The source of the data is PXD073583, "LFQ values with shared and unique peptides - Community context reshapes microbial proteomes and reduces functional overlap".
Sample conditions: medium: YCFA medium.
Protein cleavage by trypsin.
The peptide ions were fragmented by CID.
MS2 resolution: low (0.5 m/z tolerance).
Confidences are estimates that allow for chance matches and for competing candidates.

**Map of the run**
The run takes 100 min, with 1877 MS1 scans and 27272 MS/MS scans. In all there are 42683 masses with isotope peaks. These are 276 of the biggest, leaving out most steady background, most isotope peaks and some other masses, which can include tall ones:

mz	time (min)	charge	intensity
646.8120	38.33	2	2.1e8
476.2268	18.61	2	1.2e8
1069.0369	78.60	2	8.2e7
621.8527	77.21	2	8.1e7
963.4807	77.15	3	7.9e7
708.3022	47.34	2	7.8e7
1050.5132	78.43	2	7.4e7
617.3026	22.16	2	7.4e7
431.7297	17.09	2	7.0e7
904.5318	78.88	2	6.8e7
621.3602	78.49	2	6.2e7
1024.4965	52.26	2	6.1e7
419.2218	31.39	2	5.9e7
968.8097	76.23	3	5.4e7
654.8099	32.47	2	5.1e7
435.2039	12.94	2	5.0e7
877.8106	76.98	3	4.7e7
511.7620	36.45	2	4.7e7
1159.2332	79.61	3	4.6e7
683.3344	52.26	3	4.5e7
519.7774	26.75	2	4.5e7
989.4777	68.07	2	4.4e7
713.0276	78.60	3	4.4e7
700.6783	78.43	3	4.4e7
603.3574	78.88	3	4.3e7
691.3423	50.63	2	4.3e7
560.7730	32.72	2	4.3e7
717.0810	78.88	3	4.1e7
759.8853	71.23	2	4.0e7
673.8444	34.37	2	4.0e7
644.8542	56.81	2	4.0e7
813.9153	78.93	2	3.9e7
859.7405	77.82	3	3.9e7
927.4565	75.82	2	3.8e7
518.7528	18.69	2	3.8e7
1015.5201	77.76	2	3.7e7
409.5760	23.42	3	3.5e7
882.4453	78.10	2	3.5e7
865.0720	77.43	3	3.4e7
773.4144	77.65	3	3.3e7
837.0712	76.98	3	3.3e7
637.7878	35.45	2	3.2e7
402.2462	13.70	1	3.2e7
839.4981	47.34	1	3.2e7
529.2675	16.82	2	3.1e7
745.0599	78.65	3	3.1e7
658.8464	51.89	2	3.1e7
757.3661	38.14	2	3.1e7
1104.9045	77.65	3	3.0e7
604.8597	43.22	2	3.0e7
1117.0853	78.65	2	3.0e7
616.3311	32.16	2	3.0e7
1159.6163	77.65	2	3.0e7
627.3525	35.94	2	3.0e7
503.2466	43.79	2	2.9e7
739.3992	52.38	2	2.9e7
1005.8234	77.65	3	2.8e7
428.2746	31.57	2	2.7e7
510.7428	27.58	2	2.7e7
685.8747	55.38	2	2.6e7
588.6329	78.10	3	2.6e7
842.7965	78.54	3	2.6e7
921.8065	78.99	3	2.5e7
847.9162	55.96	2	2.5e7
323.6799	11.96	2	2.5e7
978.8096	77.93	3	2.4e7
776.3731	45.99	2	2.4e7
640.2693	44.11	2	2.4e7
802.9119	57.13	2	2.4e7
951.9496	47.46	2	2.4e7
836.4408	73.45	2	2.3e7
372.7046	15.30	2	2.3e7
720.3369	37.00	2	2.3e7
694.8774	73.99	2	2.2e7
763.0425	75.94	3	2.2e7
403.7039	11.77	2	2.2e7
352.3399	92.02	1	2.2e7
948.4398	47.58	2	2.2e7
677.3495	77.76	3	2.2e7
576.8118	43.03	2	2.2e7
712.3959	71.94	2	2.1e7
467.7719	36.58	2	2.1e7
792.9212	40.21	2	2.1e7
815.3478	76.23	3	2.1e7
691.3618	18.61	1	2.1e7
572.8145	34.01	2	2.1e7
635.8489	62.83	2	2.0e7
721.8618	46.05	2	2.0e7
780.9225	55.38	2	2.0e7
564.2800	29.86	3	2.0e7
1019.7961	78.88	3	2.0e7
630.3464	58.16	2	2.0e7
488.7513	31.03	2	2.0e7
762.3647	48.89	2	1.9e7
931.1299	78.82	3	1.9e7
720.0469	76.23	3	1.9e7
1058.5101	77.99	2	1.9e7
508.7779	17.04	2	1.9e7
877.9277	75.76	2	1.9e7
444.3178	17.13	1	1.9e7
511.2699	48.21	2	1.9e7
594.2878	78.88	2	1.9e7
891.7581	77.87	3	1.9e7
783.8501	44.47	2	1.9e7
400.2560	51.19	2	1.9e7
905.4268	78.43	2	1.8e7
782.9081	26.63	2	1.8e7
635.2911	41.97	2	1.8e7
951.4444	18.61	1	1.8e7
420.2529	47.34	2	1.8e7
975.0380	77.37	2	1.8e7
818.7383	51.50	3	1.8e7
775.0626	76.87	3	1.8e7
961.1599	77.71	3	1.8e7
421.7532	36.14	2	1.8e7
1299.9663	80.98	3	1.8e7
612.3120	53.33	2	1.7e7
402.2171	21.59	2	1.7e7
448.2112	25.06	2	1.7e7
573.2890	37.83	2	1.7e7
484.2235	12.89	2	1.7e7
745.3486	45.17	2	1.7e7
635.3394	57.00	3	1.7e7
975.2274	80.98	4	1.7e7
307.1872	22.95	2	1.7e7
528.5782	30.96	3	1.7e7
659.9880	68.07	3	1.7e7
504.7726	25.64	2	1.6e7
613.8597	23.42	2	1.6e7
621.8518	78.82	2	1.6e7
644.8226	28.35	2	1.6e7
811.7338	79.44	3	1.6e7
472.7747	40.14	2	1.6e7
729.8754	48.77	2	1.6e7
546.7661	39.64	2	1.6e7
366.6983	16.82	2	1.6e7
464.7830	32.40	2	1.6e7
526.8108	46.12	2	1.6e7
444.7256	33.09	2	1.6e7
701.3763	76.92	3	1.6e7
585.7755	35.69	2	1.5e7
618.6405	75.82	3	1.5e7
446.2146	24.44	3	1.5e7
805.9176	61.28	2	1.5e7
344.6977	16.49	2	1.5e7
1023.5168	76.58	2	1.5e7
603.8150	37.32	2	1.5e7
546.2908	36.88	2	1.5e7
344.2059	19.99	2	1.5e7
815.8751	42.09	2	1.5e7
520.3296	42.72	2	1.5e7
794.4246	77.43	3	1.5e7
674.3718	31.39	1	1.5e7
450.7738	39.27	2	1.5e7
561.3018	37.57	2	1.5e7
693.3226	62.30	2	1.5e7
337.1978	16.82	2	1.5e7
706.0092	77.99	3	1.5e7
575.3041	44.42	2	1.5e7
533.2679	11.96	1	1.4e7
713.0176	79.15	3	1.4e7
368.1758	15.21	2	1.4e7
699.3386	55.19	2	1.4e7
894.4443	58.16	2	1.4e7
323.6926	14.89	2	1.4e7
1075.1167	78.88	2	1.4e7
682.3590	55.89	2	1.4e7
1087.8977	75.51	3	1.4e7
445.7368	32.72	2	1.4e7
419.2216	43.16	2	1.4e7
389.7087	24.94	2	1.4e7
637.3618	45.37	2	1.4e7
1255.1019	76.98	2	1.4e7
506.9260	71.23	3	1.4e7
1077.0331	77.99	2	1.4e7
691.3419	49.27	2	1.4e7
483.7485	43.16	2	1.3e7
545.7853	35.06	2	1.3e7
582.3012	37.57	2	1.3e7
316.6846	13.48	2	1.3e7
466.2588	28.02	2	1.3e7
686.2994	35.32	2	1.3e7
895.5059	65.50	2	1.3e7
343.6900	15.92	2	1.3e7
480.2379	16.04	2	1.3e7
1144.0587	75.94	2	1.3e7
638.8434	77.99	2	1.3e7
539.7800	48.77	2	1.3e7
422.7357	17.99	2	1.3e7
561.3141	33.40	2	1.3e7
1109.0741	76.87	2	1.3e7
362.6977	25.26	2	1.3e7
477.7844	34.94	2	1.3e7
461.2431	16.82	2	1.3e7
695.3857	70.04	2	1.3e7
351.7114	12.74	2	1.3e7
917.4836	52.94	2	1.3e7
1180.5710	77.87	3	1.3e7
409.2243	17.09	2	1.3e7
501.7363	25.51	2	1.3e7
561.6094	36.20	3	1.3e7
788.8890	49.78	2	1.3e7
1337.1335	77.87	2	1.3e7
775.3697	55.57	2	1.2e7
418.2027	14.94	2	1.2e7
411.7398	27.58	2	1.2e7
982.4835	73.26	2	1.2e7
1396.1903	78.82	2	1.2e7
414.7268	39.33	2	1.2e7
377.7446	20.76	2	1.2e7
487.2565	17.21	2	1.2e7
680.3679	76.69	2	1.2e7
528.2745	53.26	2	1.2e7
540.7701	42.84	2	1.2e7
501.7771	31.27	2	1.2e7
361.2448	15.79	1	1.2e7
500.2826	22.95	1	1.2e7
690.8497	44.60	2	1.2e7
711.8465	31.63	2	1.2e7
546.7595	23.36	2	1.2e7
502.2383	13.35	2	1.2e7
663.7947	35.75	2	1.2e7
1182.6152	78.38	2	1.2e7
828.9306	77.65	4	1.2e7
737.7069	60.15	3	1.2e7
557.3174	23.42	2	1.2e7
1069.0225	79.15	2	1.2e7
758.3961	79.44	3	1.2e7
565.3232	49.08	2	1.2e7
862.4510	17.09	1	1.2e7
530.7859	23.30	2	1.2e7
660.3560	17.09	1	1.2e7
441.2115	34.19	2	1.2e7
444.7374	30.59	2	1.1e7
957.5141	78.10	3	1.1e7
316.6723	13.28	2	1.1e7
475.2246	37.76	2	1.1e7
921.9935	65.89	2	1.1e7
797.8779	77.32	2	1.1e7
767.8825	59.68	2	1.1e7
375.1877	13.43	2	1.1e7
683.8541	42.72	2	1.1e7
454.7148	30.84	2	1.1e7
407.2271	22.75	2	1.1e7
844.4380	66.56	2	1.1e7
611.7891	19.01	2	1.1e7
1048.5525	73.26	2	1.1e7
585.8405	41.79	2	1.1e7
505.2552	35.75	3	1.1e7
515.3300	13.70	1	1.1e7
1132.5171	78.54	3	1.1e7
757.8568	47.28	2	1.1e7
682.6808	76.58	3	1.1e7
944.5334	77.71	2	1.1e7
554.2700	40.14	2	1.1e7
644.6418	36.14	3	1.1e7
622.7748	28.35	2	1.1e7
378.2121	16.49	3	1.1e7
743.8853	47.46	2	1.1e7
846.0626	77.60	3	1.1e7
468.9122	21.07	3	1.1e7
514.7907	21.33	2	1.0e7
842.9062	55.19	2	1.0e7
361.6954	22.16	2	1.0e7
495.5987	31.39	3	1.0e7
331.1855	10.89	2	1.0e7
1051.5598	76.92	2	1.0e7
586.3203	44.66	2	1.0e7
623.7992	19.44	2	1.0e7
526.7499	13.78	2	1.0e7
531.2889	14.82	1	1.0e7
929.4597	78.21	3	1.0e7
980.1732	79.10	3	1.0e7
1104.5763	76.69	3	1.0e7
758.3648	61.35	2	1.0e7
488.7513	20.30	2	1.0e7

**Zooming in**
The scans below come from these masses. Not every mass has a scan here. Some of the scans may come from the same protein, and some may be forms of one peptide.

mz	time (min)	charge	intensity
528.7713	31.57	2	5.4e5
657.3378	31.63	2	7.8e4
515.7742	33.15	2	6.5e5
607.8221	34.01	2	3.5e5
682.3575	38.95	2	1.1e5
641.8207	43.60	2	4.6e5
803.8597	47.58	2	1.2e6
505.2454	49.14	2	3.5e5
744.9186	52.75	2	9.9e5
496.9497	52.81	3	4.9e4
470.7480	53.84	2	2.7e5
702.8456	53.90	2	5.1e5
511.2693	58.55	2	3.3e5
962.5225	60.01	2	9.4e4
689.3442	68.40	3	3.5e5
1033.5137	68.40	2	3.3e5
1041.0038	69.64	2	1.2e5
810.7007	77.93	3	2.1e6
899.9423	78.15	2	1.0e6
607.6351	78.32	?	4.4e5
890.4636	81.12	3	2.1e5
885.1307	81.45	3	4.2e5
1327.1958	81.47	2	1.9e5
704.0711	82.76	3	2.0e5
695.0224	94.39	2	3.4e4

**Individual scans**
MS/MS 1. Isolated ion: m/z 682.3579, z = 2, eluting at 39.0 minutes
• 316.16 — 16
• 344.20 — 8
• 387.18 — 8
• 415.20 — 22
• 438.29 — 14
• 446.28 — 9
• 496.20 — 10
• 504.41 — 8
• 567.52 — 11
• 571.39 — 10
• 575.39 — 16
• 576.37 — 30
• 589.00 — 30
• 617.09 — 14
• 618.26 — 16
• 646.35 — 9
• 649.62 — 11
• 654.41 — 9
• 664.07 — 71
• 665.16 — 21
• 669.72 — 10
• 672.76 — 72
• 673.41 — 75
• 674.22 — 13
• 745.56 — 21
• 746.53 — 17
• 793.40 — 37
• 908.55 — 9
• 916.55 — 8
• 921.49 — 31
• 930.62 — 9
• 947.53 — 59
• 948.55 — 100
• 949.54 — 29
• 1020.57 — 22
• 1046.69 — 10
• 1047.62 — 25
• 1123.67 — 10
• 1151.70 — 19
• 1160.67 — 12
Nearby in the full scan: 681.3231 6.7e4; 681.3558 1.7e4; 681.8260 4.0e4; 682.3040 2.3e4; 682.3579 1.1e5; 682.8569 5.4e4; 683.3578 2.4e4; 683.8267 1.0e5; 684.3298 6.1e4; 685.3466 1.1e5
Assigned peaks: {"p-H2O^2": 673.41, "b9": 947.53, "y8": 793.40, "y9": 921.49, "y11^2": 576.37, "y10": 1020.57, "y11": 1151.70, "a3": 316.16, "b11": 1160.67, "y11-H2O^2": 567.52, "b5": 571.39, "b3": 344.20, "y5": 504.41}
Potential peptides:
1. VIMVQGTMSNVGK	99%

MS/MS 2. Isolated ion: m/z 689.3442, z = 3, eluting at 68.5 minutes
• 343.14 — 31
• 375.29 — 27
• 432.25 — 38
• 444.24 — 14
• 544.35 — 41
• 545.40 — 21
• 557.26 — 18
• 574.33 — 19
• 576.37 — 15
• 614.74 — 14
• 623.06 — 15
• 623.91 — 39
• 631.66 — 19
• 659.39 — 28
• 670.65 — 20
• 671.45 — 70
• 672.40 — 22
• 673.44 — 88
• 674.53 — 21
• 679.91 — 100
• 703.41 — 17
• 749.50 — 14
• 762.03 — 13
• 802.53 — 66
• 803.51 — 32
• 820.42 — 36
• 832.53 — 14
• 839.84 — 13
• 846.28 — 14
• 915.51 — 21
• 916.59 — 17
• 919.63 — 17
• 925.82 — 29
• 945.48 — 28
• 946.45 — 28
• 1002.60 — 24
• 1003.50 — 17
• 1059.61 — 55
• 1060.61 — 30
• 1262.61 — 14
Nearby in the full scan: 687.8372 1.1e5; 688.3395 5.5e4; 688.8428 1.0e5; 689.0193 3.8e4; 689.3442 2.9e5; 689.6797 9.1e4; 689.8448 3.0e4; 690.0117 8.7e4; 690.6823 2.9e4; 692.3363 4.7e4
Assigned peaks: {"y6": 673.44, "b8-H2O or y15^2": 802.53, "y5": 544.35, "y11^2": 623.91, "b8": 820.42, "y12^2": 659.39, "b7^2": 375.29, "y9": 1002.60, "y6 iso1": 674.53, "y9 iso1": 1003.50, "b7": 749.50, "b12-H2O": 1262.61, "b4-H2O": 444.24, "b14^2": 762.03, "b16^2": 839.84}
Potential peptides:
1. ISNFTDAAPFESIEGVNVR	90%

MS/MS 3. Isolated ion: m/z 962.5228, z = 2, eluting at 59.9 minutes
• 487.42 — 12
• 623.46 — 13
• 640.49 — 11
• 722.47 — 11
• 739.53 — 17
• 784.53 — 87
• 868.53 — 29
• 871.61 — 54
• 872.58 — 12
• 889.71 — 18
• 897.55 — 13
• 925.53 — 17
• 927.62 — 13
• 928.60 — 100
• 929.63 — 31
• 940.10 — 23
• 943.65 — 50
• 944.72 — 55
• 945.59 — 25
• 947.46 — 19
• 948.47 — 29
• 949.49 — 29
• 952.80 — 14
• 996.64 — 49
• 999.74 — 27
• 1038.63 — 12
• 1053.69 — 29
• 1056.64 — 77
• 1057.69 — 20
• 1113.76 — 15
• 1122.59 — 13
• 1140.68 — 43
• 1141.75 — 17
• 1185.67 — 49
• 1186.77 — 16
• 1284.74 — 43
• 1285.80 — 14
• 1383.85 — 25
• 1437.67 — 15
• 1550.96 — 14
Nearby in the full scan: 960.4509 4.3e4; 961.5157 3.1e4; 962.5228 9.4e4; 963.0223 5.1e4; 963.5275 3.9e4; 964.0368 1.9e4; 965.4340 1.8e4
Assigned peaks: {"y9": 928.60, "y7": 784.53, "y11": 1056.64, "y8": 871.61, "b10": 996.64, "y12": 1185.67, "b12": 1140.68, "y13": 1284.74, "y9 iso1": 929.63, "b8": 868.53, "b11": 1053.69, "y10": 999.74, "y14": 1383.85, "y11 iso1": 1057.69, "b12 iso1": 1141.75, "b7": 739.53, "b9": 925.53, "y12 iso1": 1186.77, "b15": 1437.67, "b16": 1550.96, "y13 iso1": 1285.80, "b12-H2O": 1122.59, "b6-NH3": 623.46, "a9": 897.55, "y8 iso1": 872.58, "y11-H2O": 1038.63, "y4": 487.42, "b7-NH3": 722.47, "b6": 640.49}
Potential peptides:
1. QADIIVVEGAGSPAEINLK	98%

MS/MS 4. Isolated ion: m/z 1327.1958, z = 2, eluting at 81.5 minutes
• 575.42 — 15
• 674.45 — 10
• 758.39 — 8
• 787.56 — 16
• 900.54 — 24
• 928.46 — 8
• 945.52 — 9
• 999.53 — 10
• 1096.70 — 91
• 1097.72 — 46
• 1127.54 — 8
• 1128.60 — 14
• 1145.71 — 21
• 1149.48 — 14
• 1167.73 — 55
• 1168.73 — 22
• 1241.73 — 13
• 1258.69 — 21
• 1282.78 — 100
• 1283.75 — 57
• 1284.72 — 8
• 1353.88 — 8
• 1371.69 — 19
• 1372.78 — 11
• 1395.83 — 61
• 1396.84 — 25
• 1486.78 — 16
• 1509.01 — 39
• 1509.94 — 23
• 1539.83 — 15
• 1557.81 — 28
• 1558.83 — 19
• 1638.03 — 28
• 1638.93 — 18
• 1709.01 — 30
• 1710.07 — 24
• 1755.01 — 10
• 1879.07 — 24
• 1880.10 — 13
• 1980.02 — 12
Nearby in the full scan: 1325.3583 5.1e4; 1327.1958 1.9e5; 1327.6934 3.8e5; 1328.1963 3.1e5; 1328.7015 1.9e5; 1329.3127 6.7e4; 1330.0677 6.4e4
Assigned peaks: {"y12": 1282.78, "y10": 1096.70, "y13": 1395.83, "y12 iso1": 1283.75, "y11": 1167.73, "y10 iso1": 1097.72, "y14": 1509.01, "y16": 1709.01, "b15": 1557.81, "y15": 1638.03, "y13 iso1": 1396.84, "y8": 900.54, "y18": 1879.07, "y16 iso1": 1710.07, "y14 iso1": 1509.94, "b12": 1258.69, "b11": 1145.71, "b13": 1371.69, "b15 iso1": 1558.83, "y15 iso1": 1638.93, "b14": 1486.78, "y7": 787.56, "b15-H2O": 1539.83, "y5": 575.42, "b11-NH3": 1128.60, "b12-NH3": 1241.73, "y18 iso1": 1880.10, "b19": 1980.02, "b13 iso1": 1372.78, "y6": 674.45, "b10-NH3": 999.53, "b9": 945.52, "b11-H2O": 1127.54, "b13-H2O": 1353.88, "b9-NH3": 928.46, "b7-NH3": 758.39}
Potential peptides:
1. SDDIVNMGLAELIDAPVLLVGDIDR	99%

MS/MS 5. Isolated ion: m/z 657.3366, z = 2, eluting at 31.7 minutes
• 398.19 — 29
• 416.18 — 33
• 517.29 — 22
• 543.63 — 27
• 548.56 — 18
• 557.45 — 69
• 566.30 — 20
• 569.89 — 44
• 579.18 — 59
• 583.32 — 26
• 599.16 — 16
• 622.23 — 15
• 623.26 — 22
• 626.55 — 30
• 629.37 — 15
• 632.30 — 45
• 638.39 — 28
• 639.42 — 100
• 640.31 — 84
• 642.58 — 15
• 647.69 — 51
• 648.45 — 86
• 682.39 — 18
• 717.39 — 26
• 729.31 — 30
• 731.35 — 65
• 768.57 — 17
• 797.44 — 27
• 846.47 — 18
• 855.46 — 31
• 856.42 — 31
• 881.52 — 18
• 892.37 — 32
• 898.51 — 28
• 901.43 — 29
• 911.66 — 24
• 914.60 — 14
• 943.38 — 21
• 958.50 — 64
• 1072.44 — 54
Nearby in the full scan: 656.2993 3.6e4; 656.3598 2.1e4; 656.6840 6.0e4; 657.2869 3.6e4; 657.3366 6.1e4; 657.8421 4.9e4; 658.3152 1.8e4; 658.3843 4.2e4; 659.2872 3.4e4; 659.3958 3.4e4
Assigned peaks: {"p-H2O^2": 648.45, "y7": 731.35, "y10": 958.50, "y6": 632.30, "y4": 416.18, "y4-H2O": 398.19, "y9": 901.43, "b10": 898.51, "b9": 797.44, "b7": 583.32, "y5": 517.29, "b7-NH3": 566.30, "b10-NH3": 881.52, "b8": 682.39}
Potential peptides:
1. GVAQGGIVDTPDGK	99%

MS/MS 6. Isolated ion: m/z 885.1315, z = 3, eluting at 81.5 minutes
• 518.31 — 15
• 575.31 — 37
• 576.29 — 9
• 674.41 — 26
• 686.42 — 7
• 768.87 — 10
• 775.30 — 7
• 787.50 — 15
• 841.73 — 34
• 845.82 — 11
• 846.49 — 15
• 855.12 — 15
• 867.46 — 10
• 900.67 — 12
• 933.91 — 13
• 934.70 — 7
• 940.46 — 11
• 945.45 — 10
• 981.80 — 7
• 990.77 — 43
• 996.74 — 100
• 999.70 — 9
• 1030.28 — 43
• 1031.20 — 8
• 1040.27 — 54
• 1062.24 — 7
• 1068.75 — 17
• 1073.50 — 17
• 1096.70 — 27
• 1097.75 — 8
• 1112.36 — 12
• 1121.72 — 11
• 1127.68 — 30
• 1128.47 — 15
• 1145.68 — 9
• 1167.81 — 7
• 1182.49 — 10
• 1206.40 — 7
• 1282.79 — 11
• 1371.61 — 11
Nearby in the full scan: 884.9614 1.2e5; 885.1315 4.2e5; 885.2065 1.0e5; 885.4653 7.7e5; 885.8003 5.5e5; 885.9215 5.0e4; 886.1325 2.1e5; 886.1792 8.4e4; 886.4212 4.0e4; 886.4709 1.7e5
Same neutral mass as scan 4, in a different charge state and at about the same time. Shared peaks include scan 4's b13, y5, y6, y7, y8, y10, y11 and y12.
Assigned peaks: {"y19-H2O^2": 996.74, "b20^2": 1040.27, "b19^2": 990.77, "y5": 575.31, "y10": 1096.70, "y6": 674.41, "b21^2": 1068.75, "y4": 518.31, "y16^2": 855.12, "y7": 787.50, "b18^2": 933.91, "y8": 900.67, "y21^2": 1112.36, "b13": 1371.61, "y12": 1282.79, "y18^2": 940.46, "b23^2": 1182.49, "b9": 945.45, "b11": 1145.68, "y9": 999.70, "y5 iso1": 576.29, "y10 iso1": 1097.75, "b13^2": 686.42, "b7": 775.30, "y11": 1167.81}
Potential peptides:
1. SDDIVNMGLAELIDAPVLLVGDIDR	99%

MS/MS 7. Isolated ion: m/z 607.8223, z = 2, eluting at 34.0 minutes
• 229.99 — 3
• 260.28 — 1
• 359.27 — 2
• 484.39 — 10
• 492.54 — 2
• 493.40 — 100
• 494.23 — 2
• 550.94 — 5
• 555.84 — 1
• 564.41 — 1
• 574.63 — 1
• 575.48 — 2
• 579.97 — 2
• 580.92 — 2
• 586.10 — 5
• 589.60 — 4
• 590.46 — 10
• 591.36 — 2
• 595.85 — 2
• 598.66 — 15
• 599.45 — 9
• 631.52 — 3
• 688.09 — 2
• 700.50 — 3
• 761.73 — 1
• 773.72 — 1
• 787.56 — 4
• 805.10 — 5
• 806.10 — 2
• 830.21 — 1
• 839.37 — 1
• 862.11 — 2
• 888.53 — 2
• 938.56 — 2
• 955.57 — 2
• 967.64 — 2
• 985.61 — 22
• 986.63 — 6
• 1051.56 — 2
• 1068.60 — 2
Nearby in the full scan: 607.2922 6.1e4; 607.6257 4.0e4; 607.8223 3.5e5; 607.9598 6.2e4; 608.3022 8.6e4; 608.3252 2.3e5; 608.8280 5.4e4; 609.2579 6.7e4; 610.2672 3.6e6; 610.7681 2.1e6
Assigned peaks: {"y9^2": 493.40, "y9": 985.61, "p-H2O^2": 598.66, "y9-H2O^2": 484.39, "y9 iso1": 986.63, "y10^2": 550.94, "y7": 787.56, "b2": 229.99, "y6": 700.50, "b10": 1068.60, "b9": 955.57, "y8": 888.53, "y3": 359.27, "y9-H2O": 967.64, "y2": 260.28}
Potential peptides:
1. NDPTSNNLVIK	99%

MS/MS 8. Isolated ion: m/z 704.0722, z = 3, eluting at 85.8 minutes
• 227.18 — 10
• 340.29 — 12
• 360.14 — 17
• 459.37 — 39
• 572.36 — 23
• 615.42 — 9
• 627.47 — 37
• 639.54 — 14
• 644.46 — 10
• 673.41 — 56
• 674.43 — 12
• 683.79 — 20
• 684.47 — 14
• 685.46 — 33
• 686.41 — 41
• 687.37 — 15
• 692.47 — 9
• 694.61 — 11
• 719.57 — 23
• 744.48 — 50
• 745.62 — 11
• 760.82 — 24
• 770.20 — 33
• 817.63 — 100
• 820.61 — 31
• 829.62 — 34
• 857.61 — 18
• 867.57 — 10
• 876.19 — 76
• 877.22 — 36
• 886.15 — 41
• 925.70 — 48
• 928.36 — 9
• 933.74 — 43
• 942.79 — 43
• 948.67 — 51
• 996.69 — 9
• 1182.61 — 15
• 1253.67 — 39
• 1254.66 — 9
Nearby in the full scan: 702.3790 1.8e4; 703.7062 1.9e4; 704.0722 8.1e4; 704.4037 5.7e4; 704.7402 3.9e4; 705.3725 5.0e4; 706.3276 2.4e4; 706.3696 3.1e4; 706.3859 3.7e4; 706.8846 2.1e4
Assigned peaks: nothing assigned
Potential peptides: no confident match

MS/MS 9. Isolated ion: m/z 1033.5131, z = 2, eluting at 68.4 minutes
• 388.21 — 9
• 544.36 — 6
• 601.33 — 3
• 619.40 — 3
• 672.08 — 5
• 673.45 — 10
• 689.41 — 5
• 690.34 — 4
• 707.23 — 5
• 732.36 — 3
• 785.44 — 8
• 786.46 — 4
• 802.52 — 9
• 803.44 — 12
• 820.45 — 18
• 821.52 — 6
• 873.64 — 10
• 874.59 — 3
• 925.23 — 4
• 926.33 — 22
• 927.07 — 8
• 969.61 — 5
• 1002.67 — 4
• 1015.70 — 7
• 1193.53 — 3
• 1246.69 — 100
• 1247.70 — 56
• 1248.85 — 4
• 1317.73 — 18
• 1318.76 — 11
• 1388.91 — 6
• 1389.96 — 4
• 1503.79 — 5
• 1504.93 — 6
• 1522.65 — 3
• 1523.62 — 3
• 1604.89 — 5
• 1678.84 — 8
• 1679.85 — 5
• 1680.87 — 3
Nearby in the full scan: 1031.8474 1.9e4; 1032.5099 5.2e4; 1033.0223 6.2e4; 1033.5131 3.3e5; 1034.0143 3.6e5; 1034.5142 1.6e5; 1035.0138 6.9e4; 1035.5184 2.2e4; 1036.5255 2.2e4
Same neutral mass as scan 2, at another charge and at about the same time. Shared peaks include that scan's b8, y5, y6 and y9.
Assigned peaks: {"y11": 1246.69, "y11 iso1": 1247.70, "y12": 1317.73, "b8": 820.45, "b8-NH3": 803.44, "y12 iso1": 1318.76, "y6": 673.45, "y8": 873.64, "b8-H2O": 802.52, "y3": 388.21, "b16": 1678.84, "y5": 544.36, "y13": 1388.91, "b8 iso1": 821.52, "y14": 1503.79, "b16 iso1": 1679.85, "y15": 1604.89, "y7": 786.46, "y9": 1002.67, "y13 iso1": 1389.96, "b7-NH3": 732.36, "b14": 1522.65, "b11": 1193.53, "y8 iso1": 874.59, "b14 iso1": 1523.62}
Potential peptides:
1. ISNFTDAAPFESIEGVNVR	99%

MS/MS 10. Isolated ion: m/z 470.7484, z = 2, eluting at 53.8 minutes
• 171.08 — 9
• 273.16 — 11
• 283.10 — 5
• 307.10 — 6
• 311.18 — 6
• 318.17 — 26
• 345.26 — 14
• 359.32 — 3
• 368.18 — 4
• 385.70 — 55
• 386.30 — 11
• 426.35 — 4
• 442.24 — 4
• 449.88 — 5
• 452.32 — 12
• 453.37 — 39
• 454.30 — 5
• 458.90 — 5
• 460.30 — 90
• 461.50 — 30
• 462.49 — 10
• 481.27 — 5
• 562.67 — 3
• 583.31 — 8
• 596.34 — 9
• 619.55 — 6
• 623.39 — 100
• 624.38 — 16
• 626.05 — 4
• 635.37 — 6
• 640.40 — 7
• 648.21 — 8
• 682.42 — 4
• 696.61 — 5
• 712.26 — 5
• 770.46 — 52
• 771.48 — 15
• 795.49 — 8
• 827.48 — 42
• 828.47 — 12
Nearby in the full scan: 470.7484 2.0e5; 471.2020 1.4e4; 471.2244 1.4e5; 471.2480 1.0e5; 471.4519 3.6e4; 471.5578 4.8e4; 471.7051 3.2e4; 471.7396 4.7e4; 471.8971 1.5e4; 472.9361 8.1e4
Assigned peaks: {"y5": 623.39, "y4": 460.30, "y6^2": 385.70, "y6": 770.46, "y7": 827.48, "b3": 318.17, "y5 iso1": 624.38, "y6 iso1": 771.48, "y3": 345.26, "y7 iso1": 828.47, "b5": 596.34, "b2": 171.08, "b6-H2O": 635.37, "b4": 481.27}
Potential peptides:
1. LGFYN[Deamidated]GLR	99%

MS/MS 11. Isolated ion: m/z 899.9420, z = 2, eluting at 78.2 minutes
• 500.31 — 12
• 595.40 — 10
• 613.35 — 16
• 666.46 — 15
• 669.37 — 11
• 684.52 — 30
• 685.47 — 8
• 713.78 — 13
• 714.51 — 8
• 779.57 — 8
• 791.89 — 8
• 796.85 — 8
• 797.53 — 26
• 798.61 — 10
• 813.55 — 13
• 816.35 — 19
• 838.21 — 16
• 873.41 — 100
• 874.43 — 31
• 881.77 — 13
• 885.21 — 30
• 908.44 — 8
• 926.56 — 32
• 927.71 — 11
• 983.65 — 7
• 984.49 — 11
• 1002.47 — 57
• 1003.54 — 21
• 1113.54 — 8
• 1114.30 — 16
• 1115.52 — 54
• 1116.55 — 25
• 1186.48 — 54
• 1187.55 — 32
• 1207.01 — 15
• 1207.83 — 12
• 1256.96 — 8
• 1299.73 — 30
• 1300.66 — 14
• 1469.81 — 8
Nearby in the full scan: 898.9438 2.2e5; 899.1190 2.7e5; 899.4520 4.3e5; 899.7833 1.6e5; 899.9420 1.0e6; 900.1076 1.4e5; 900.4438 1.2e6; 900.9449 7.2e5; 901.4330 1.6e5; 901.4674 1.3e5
Assigned peaks: {"y7": 873.41, "y8": 1002.47, "y10": 1186.48, "y9": 1115.52, "y10 iso1": 1187.55, "b9": 926.56, "y7 iso1": 874.43, "y11": 1299.73, "b7": 684.52, "b8": 797.53, "y9 iso1": 1116.55, "y8 iso1": 1003.54, "y6": 816.35, "b6": 613.35, "b7-H2O": 666.46, "y11 iso1": 1300.66, "b5": 500.31, "y8-H2O": 984.49, "y5": 669.37, "b9 iso1": 927.71, "b8 iso1": 798.61, "b6-H2O": 595.40, "b11-NH3": 1113.54, "y13": 1469.81, "b8-H2O": 779.57, "y14^2": 791.89, "b9-H2O": 908.44, "b7 iso1": 685.47, "b10": 983.65}
Potential peptides:
1. TDIGLLAIEGFEDDYK	99%

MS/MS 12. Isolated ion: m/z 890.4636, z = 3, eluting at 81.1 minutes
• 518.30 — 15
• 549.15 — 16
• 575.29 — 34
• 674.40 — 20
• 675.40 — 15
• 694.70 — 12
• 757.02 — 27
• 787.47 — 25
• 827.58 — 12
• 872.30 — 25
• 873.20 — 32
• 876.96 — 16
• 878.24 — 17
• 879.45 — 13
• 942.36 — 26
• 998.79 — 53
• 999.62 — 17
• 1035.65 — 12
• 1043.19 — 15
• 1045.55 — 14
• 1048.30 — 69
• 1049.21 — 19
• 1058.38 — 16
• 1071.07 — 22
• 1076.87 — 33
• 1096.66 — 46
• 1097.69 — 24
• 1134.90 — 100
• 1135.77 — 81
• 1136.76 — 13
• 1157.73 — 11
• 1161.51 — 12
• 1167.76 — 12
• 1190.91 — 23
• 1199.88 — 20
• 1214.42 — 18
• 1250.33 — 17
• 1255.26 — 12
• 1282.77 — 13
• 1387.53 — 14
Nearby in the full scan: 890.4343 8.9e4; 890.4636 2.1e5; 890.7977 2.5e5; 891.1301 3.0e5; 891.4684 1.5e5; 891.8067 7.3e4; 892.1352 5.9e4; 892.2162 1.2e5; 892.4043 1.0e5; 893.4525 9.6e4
Relative to scan 4, this peptide measures about 15.99 Da heavier. Shared peaks include scan 4's y5, y6, y7, y10, y11 and y12. Moved by the same mass: that scan's b11 to 1161.51.
Assigned peaks: {"b20^2": 1048.30, "b19^2": 998.79, "y10": 1096.66, "y5": 575.29, "b21^2": 1076.87, "b18^2": 942.36, "y7": 787.47, "y10 iso1": 1097.69, "b23^2": 1190.91, "y6": 674.40, "y9": 999.62, "y10^2": 549.15, "y4": 518.30, "y12": 1282.77, "b13^2": 694.70, "y11": 1167.76, "b11": 1161.51}
Potential peptides:
1. SDDIVNM[Oxidation]GLAELIDAPVLLVGDIDR	90%

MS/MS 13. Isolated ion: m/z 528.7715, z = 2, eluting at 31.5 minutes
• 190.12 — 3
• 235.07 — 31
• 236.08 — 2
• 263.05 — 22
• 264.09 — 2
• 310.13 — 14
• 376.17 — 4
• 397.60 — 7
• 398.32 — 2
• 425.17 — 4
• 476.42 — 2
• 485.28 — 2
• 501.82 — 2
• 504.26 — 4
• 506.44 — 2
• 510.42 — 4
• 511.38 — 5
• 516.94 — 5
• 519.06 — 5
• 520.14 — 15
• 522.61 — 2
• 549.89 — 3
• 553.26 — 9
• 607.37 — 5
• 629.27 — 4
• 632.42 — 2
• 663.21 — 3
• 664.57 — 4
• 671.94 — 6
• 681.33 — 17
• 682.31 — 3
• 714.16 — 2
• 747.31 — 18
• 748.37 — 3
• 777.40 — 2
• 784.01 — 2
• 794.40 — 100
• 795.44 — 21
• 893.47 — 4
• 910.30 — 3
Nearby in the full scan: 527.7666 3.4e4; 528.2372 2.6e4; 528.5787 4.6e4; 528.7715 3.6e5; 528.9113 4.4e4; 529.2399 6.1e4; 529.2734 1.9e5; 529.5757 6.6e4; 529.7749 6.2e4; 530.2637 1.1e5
Assigned peaks: {"y6": 794.40, "a2": 235.07, "b2": 263.05, "y6 iso1": 795.44, "b6": 747.31, "y5": 681.33, "y2": 310.13, "y4": 553.26, "y6^2": 397.60, "b3": 376.17, "b4": 504.26, "y3": 425.17, "b6 iso1": 748.37, "b7": 910.30, "y5 iso1": 682.31, "y5-H2O": 663.21, "b5": 632.42}
Potential peptides:
1. YVLQQDYK	99%

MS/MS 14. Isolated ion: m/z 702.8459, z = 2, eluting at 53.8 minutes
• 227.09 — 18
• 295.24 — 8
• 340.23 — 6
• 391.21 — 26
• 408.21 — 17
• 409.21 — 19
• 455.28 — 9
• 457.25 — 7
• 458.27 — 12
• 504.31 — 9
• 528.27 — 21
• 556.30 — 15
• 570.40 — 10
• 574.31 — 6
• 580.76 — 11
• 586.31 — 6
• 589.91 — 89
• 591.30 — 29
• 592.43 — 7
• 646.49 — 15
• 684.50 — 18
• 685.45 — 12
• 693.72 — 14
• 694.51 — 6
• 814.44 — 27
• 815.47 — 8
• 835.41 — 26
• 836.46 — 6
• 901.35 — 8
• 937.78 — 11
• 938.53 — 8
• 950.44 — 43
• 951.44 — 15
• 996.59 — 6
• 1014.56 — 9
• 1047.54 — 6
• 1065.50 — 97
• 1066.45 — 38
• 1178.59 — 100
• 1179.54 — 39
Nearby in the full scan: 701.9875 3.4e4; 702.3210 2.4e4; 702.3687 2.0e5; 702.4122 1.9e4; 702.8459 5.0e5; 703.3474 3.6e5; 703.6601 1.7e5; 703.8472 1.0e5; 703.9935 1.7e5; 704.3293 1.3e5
Assigned peaks: {"y10": 1178.59, "y9": 1065.50, "y10^2": 589.91, "y8": 950.44, "y10 iso1": 1179.54, "y9 iso1": 1066.45, "y5": 591.30, "b7": 814.44, "y7": 835.41, "y3": 391.21, "y7-H2O^2": 409.21, "b2": 227.09, "y8 iso1": 951.44, "y11^2": 646.49, "p-H2O^2": 693.72, "y10-H2O^2": 580.76, "b5": 570.40, "y4": 504.31, "b9": 1014.56, "b4": 455.28, "b7 iso1": 815.47, "b8": 901.35, "y5 iso1": 592.43, "y9-H2O": 1047.54, "y7 iso1": 836.46, "b3": 340.23, "b9-H2O": 996.59, "y5-NH3": 574.31}
Potential peptides:
1. LLIDDEDSLSER	99%

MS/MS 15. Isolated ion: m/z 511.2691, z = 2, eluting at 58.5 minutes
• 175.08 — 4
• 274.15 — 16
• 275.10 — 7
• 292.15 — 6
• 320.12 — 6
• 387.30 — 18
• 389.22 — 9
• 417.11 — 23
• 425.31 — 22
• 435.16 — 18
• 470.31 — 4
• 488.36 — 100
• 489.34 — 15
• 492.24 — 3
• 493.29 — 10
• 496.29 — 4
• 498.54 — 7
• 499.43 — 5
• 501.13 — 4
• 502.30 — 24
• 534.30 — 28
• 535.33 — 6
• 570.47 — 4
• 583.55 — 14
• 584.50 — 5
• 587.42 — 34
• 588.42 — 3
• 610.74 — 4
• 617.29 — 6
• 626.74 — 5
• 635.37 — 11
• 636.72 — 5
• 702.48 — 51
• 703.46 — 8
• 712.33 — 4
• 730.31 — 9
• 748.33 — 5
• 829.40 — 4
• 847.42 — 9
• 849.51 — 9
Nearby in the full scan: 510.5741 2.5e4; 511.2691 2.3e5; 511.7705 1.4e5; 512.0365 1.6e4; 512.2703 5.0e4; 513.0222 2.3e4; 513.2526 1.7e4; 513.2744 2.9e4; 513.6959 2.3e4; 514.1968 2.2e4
Assigned peaks: {"y4": 488.36, "y6": 702.48, "y5": 587.42, "b5": 534.30, "p-H2O^2": 502.30, "b4-H2O": 417.11, "y7^2": 425.31, "y3": 387.30, "b4": 435.16, "y2": 274.15, "y4 iso1": 489.34, "b6": 635.37, "b7-H2O": 730.31, "y7": 849.51, "b8": 847.42, "y6 iso1": 703.46, "b6-H2O": 617.29, "b3": 320.12, "a3": 292.15, "b5 iso1": 535.33, "b7": 748.33, "y5-NH3": 570.47, "y1": 175.08, "y4-H2O": 470.31, "b8-H2O": 829.40, "y5 iso1": 588.42}
Potential peptides:
1. N[Deamidated]GFDVTIVR	99%

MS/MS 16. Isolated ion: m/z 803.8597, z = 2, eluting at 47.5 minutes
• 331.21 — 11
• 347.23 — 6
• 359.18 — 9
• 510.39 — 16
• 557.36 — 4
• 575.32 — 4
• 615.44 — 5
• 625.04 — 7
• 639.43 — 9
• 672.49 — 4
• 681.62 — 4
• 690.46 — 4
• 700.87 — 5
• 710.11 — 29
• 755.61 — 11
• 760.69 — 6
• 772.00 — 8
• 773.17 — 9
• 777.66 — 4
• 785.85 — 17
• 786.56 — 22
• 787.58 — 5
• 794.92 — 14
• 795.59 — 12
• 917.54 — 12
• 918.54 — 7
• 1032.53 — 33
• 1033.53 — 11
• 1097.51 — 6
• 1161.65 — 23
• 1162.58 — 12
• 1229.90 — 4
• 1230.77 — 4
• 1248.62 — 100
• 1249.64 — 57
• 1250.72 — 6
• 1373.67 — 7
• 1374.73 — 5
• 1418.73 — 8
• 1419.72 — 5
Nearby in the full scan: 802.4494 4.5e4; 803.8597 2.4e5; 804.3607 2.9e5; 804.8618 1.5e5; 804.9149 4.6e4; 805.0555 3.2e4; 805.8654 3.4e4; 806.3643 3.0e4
Assigned peaks: {"y10": 1248.62, "y10 iso1": 1249.64, "y8": 1032.53, "y12^2": 710.11, "y9": 1161.65, "y4": 510.39, "p-H2O^2": 794.92, "y7": 917.54, "y9 iso1": 1162.58, "a4": 331.21, "y8 iso1": 1033.53, "y5": 639.43, "b4": 359.18, "y12": 1418.73, "y7 iso1": 918.54, "b12": 1373.67, "y10^2": 625.04, "b10": 1097.51, "y13^2": 760.69, "y3": 347.23, "y12 iso1": 1419.72, "b12 iso1": 1374.73, "y12-H2O^2": 700.87, "b6-H2O": 557.36, "b7": 690.46, "y11^2": 681.62, "b6": 575.32}
Potential peptides:
1. STGISEDDYEYLSK	99%

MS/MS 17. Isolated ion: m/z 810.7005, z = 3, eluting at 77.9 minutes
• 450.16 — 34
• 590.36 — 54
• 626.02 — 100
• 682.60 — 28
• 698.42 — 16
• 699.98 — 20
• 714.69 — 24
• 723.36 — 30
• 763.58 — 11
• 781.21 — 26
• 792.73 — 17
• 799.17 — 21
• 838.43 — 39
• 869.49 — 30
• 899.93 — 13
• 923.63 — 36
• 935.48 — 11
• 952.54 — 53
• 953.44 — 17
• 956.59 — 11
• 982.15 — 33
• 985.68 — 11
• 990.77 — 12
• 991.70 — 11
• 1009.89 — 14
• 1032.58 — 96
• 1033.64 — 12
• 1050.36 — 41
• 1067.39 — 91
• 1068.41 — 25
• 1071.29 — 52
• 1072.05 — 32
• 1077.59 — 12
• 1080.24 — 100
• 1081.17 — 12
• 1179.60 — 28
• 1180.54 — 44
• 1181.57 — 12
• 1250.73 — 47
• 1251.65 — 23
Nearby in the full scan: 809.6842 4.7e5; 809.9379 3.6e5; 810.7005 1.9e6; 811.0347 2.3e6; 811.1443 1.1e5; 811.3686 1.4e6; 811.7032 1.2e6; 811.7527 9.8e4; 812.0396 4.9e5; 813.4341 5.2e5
Assigned peaks: nothing assigned
Potential peptides: unassigned

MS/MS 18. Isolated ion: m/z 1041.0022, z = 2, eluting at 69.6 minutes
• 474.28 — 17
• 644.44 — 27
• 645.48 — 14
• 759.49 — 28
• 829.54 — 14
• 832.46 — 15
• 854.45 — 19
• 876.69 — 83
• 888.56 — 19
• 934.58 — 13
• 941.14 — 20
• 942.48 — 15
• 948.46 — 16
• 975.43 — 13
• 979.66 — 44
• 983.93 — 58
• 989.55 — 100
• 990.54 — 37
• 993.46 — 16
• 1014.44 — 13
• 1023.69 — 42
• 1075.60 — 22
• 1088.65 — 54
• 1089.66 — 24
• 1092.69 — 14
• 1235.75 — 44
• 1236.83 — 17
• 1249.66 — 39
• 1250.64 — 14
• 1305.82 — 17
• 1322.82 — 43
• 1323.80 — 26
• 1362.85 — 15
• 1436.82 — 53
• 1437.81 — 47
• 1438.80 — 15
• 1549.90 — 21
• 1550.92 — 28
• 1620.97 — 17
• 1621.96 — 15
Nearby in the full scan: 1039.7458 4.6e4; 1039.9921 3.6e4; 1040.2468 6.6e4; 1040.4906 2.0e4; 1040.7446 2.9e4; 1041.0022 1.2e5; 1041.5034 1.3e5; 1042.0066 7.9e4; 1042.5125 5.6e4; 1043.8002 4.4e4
Assigned peaks: {"y9": 989.55, "y16^2": 876.69, "y10": 1088.65, "y13": 1436.82, "y11": 1235.75, "y12": 1322.82, "y9 iso1": 990.54, "b7 or y7": 759.49, "y6": 644.44, "y12 iso1": 1323.80, "y10 iso1": 1089.66, "b10-NH3": 1075.60, "y14": 1549.90, "y8": 888.56, "y12-NH3 or b12-NH3": 1305.82, "y15": 1620.97, "y11 iso1": 1236.83, "y4": 474.28, "b9": 993.46, "y15 iso1": 1621.96, "b8-NH3": 829.54, "b10": 1092.69}
Potential peptides:
1. SQNMALNSFVTEDGLELGR	99%

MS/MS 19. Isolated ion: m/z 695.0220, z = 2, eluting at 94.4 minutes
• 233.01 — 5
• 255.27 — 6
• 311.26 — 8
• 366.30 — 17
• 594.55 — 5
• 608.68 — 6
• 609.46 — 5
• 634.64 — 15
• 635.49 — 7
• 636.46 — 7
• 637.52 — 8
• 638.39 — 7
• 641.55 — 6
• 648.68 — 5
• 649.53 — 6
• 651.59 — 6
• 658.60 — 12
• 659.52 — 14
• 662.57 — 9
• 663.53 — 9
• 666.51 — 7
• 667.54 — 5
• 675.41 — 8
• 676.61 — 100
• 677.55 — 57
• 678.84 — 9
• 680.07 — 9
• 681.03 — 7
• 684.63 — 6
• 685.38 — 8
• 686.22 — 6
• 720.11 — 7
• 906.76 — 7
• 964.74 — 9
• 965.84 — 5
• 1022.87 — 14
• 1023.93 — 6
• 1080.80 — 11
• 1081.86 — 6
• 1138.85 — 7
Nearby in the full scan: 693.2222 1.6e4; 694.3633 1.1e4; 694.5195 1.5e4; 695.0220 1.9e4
Assigned peaks: nothing assigned
Potential peptides: unidentified

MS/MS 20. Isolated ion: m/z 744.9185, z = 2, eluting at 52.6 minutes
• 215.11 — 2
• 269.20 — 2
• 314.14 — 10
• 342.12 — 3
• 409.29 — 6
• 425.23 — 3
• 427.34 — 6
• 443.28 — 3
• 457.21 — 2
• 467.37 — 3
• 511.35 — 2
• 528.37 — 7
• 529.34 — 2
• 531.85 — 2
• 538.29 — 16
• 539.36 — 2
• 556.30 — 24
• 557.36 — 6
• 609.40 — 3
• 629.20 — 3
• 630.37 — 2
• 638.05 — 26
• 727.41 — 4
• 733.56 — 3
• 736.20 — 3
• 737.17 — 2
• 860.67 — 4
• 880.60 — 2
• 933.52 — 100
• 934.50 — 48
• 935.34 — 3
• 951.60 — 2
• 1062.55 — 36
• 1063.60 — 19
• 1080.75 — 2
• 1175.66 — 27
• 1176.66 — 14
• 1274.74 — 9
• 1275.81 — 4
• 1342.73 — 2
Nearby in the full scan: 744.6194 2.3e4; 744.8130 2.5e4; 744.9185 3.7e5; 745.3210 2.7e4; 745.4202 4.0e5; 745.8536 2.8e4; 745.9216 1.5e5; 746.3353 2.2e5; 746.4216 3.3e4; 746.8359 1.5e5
Assigned peaks: {"y8": 933.52, "y8 iso1": 934.50, "y9": 1062.55, "y10": 1175.66, "y11^2": 638.05, "b5": 556.30, "y4": 538.29, "y10 iso1": 1176.66, "b3": 314.14, "y11": 1274.74, "a5": 528.37, "b4": 427.34, "b5 iso1": 557.36, "y11 iso1": 1275.81, "y5": 609.40, "y8^2": 467.37, "b2": 215.11, "y9^2": 531.85, "b12": 1342.73, "b8": 880.60, "b9": 951.60, "b10": 1080.75}
Potential peptides:
1. TLVLEPVQAEYVK	99%

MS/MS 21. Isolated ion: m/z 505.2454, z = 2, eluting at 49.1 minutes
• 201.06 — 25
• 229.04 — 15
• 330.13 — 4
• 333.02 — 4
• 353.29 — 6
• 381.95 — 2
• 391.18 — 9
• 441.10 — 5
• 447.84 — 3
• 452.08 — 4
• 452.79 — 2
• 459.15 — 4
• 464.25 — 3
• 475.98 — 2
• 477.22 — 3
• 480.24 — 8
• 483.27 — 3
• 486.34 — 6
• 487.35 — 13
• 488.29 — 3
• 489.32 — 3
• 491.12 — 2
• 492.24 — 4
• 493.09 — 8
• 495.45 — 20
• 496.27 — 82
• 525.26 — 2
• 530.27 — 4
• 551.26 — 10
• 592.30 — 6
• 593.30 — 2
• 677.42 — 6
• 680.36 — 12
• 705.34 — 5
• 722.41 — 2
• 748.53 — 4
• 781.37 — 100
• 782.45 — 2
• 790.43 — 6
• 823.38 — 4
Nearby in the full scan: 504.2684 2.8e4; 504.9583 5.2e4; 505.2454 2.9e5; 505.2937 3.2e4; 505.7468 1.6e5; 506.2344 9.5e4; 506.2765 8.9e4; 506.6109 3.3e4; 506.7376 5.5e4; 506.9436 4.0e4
Assigned peaks: {"y7": 781.37, "p-H2O^2": 496.27, "a2": 201.06, "b2": 229.04, "y6": 680.36, "y5": 551.26, "y7^2": 391.18, "y4": 480.24, "b6": 677.42, "b4-H2O": 441.10, "b5": 530.27, "y3": 333.02, "b3": 330.13, "b4": 459.15, "y8^2": 447.84, "y7 iso1": 782.45}
Potential peptides:
1. DITEAFADK	99%

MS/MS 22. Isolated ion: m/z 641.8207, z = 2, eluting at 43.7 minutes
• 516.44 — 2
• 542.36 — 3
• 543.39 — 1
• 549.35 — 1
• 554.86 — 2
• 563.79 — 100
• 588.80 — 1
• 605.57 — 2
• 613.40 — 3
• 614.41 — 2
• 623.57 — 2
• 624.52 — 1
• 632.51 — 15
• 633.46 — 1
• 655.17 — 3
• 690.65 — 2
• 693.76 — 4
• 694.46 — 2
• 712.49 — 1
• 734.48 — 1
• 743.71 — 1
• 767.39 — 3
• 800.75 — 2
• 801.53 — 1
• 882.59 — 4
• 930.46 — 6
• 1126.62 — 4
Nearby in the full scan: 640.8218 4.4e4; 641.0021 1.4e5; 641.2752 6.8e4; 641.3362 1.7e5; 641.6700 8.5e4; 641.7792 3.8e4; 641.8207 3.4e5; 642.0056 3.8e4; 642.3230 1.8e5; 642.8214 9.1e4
Assigned peaks: {"y10^2": 563.79, "p-H2O^2": 632.51, "y8": 930.46, "y10": 1126.62, "y7": 767.39, "y11^2": 613.40, "y5": 549.35}
Potential peptides:
1. GVPVYMSSDSLK	90%

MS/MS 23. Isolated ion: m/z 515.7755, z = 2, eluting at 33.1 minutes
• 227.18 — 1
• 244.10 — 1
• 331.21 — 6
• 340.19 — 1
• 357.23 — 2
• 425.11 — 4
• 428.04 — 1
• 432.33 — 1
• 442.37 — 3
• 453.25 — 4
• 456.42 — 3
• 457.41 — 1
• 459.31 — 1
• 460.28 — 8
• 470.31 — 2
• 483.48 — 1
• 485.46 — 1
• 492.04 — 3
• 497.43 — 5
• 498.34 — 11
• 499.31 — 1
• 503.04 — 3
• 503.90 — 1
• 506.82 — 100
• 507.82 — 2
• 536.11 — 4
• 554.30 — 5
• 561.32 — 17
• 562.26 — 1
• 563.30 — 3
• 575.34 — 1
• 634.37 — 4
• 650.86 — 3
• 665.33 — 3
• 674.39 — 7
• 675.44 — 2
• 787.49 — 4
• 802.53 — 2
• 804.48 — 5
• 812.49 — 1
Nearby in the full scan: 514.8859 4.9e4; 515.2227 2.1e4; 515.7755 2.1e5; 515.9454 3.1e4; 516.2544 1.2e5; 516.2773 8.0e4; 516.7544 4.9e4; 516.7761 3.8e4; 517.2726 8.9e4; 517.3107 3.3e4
Assigned peaks: {"p-H2O^2": 506.82, "y5": 561.32, "y4": 460.28, "y6": 674.39, "y3": 331.21, "b5-NH3": 554.30, "b4-NH3": 453.25, "y7": 787.49, "b3": 357.23, "y6 iso1": 675.44, "b4": 470.31, "y5 iso1": 562.26}
Potential peptides:
1. QDLLTEPSK	99%

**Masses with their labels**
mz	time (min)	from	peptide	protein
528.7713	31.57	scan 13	YVLQQDYK	Beta-lactamase superfamily domain-containing protein (A0A1M5Z2S2)
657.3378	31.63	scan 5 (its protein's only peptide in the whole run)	GVAQGGIVDTPDGK	Beta-xylosidase (A0A1M5WEQ7) (rests on one peptide)
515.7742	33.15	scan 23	QDLLTEPSK	Beta-lactamase superfamily domain-containing protein (A0A1M5Z2S2)
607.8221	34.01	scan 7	NDPTSNNLVIK	ABC-2 type transport system permease protein (A0A1M6E427)
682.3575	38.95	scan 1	VIMVQGTMSNVGK	cobQ
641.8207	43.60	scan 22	GVPVYMSSDSLK	Beta-lactamase superfamily domain-containing protein (A0A1M5Z2S2)
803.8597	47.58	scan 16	STGISEDDYEYLSK	ABC-2 type transport system permease protein (A0A1M6E427)
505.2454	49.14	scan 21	DITEAFADK	Beta-lactamase superfamily domain-containing protein (A0A1M5Z2S2)
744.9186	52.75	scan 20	TLVLEPVQAEYVK	Beta-lactamase superfamily domain-containing protein (A0A1M5Z2S2)
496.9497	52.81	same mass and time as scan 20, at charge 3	TLVLEPVQAEYVK	Beta-lactamase superfamily domain-containing protein (A0A1M5Z2S2)
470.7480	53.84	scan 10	LGFYN[Deamidated]GLR	Beta-lactamase superfamily domain-containing protein (A0A1M5Z2S2)
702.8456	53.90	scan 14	LLIDDEDSLSER	cobQ
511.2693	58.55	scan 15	N[Deamidated]GFDVTIVR	ABC-2 type transport system permease protein (A0A1M6E427)
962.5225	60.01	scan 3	QADIIVVEGAGSPAEINLK	cobQ
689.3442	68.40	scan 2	ISNFTDAAPFESIEGVNVR	cobQ
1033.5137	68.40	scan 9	ISNFTDAAPFESIEGVNVR	cobQ
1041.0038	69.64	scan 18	SQNMALNSFVTEDGLELGR	cobQ
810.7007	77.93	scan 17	unknown	-
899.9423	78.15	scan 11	TDIGLLAIEGFEDDYK	ABC-2 type transport system permease protein (A0A1M6E427)
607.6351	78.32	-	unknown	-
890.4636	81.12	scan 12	SDDIVNM[Oxidation]GLAELIDAPVLLVGDIDR	cobQ
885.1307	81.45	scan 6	SDDIVNMGLAELIDAPVLLVGDIDR	cobQ
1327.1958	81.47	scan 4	SDDIVNMGLAELIDAPVLLVGDIDR	cobQ
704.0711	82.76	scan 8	unknown	-
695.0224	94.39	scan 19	unknown	-

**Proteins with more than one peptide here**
- Scans 1, 2, 3, 4, 6, 9, 12, 14 and 18: 6 peptides of Cobyric acid synthase (cobQ, A0A1M6GM57, Butyrivibrio fibrisolvens). These scans cover residues 7-19, 42-60, 128-171, 232-243 and 265-283 of its 486 residues.
- Scans 7, 11, 15 and 16: 4 peptides of ABC-2 type transport system permease protein (SAMN02745229_03653, A0A1M6E427, Butyrivibrio fibrisolvens). These scans cover residues 114-124, 131-139, 143-158 and 168-181 of its 458 residues.
- Scans 10, 13, 20, 21, 22 and 23: 6 peptides of Beta-lactamase superfamily domain-containing protein (SAMN02745229_01937, A0A1M5Z2S2, Butyrivibrio fibrisolvens). These scans cover residues 4-11, 108-119, 192-200, 277-289 and 321-337 of its 446 residues.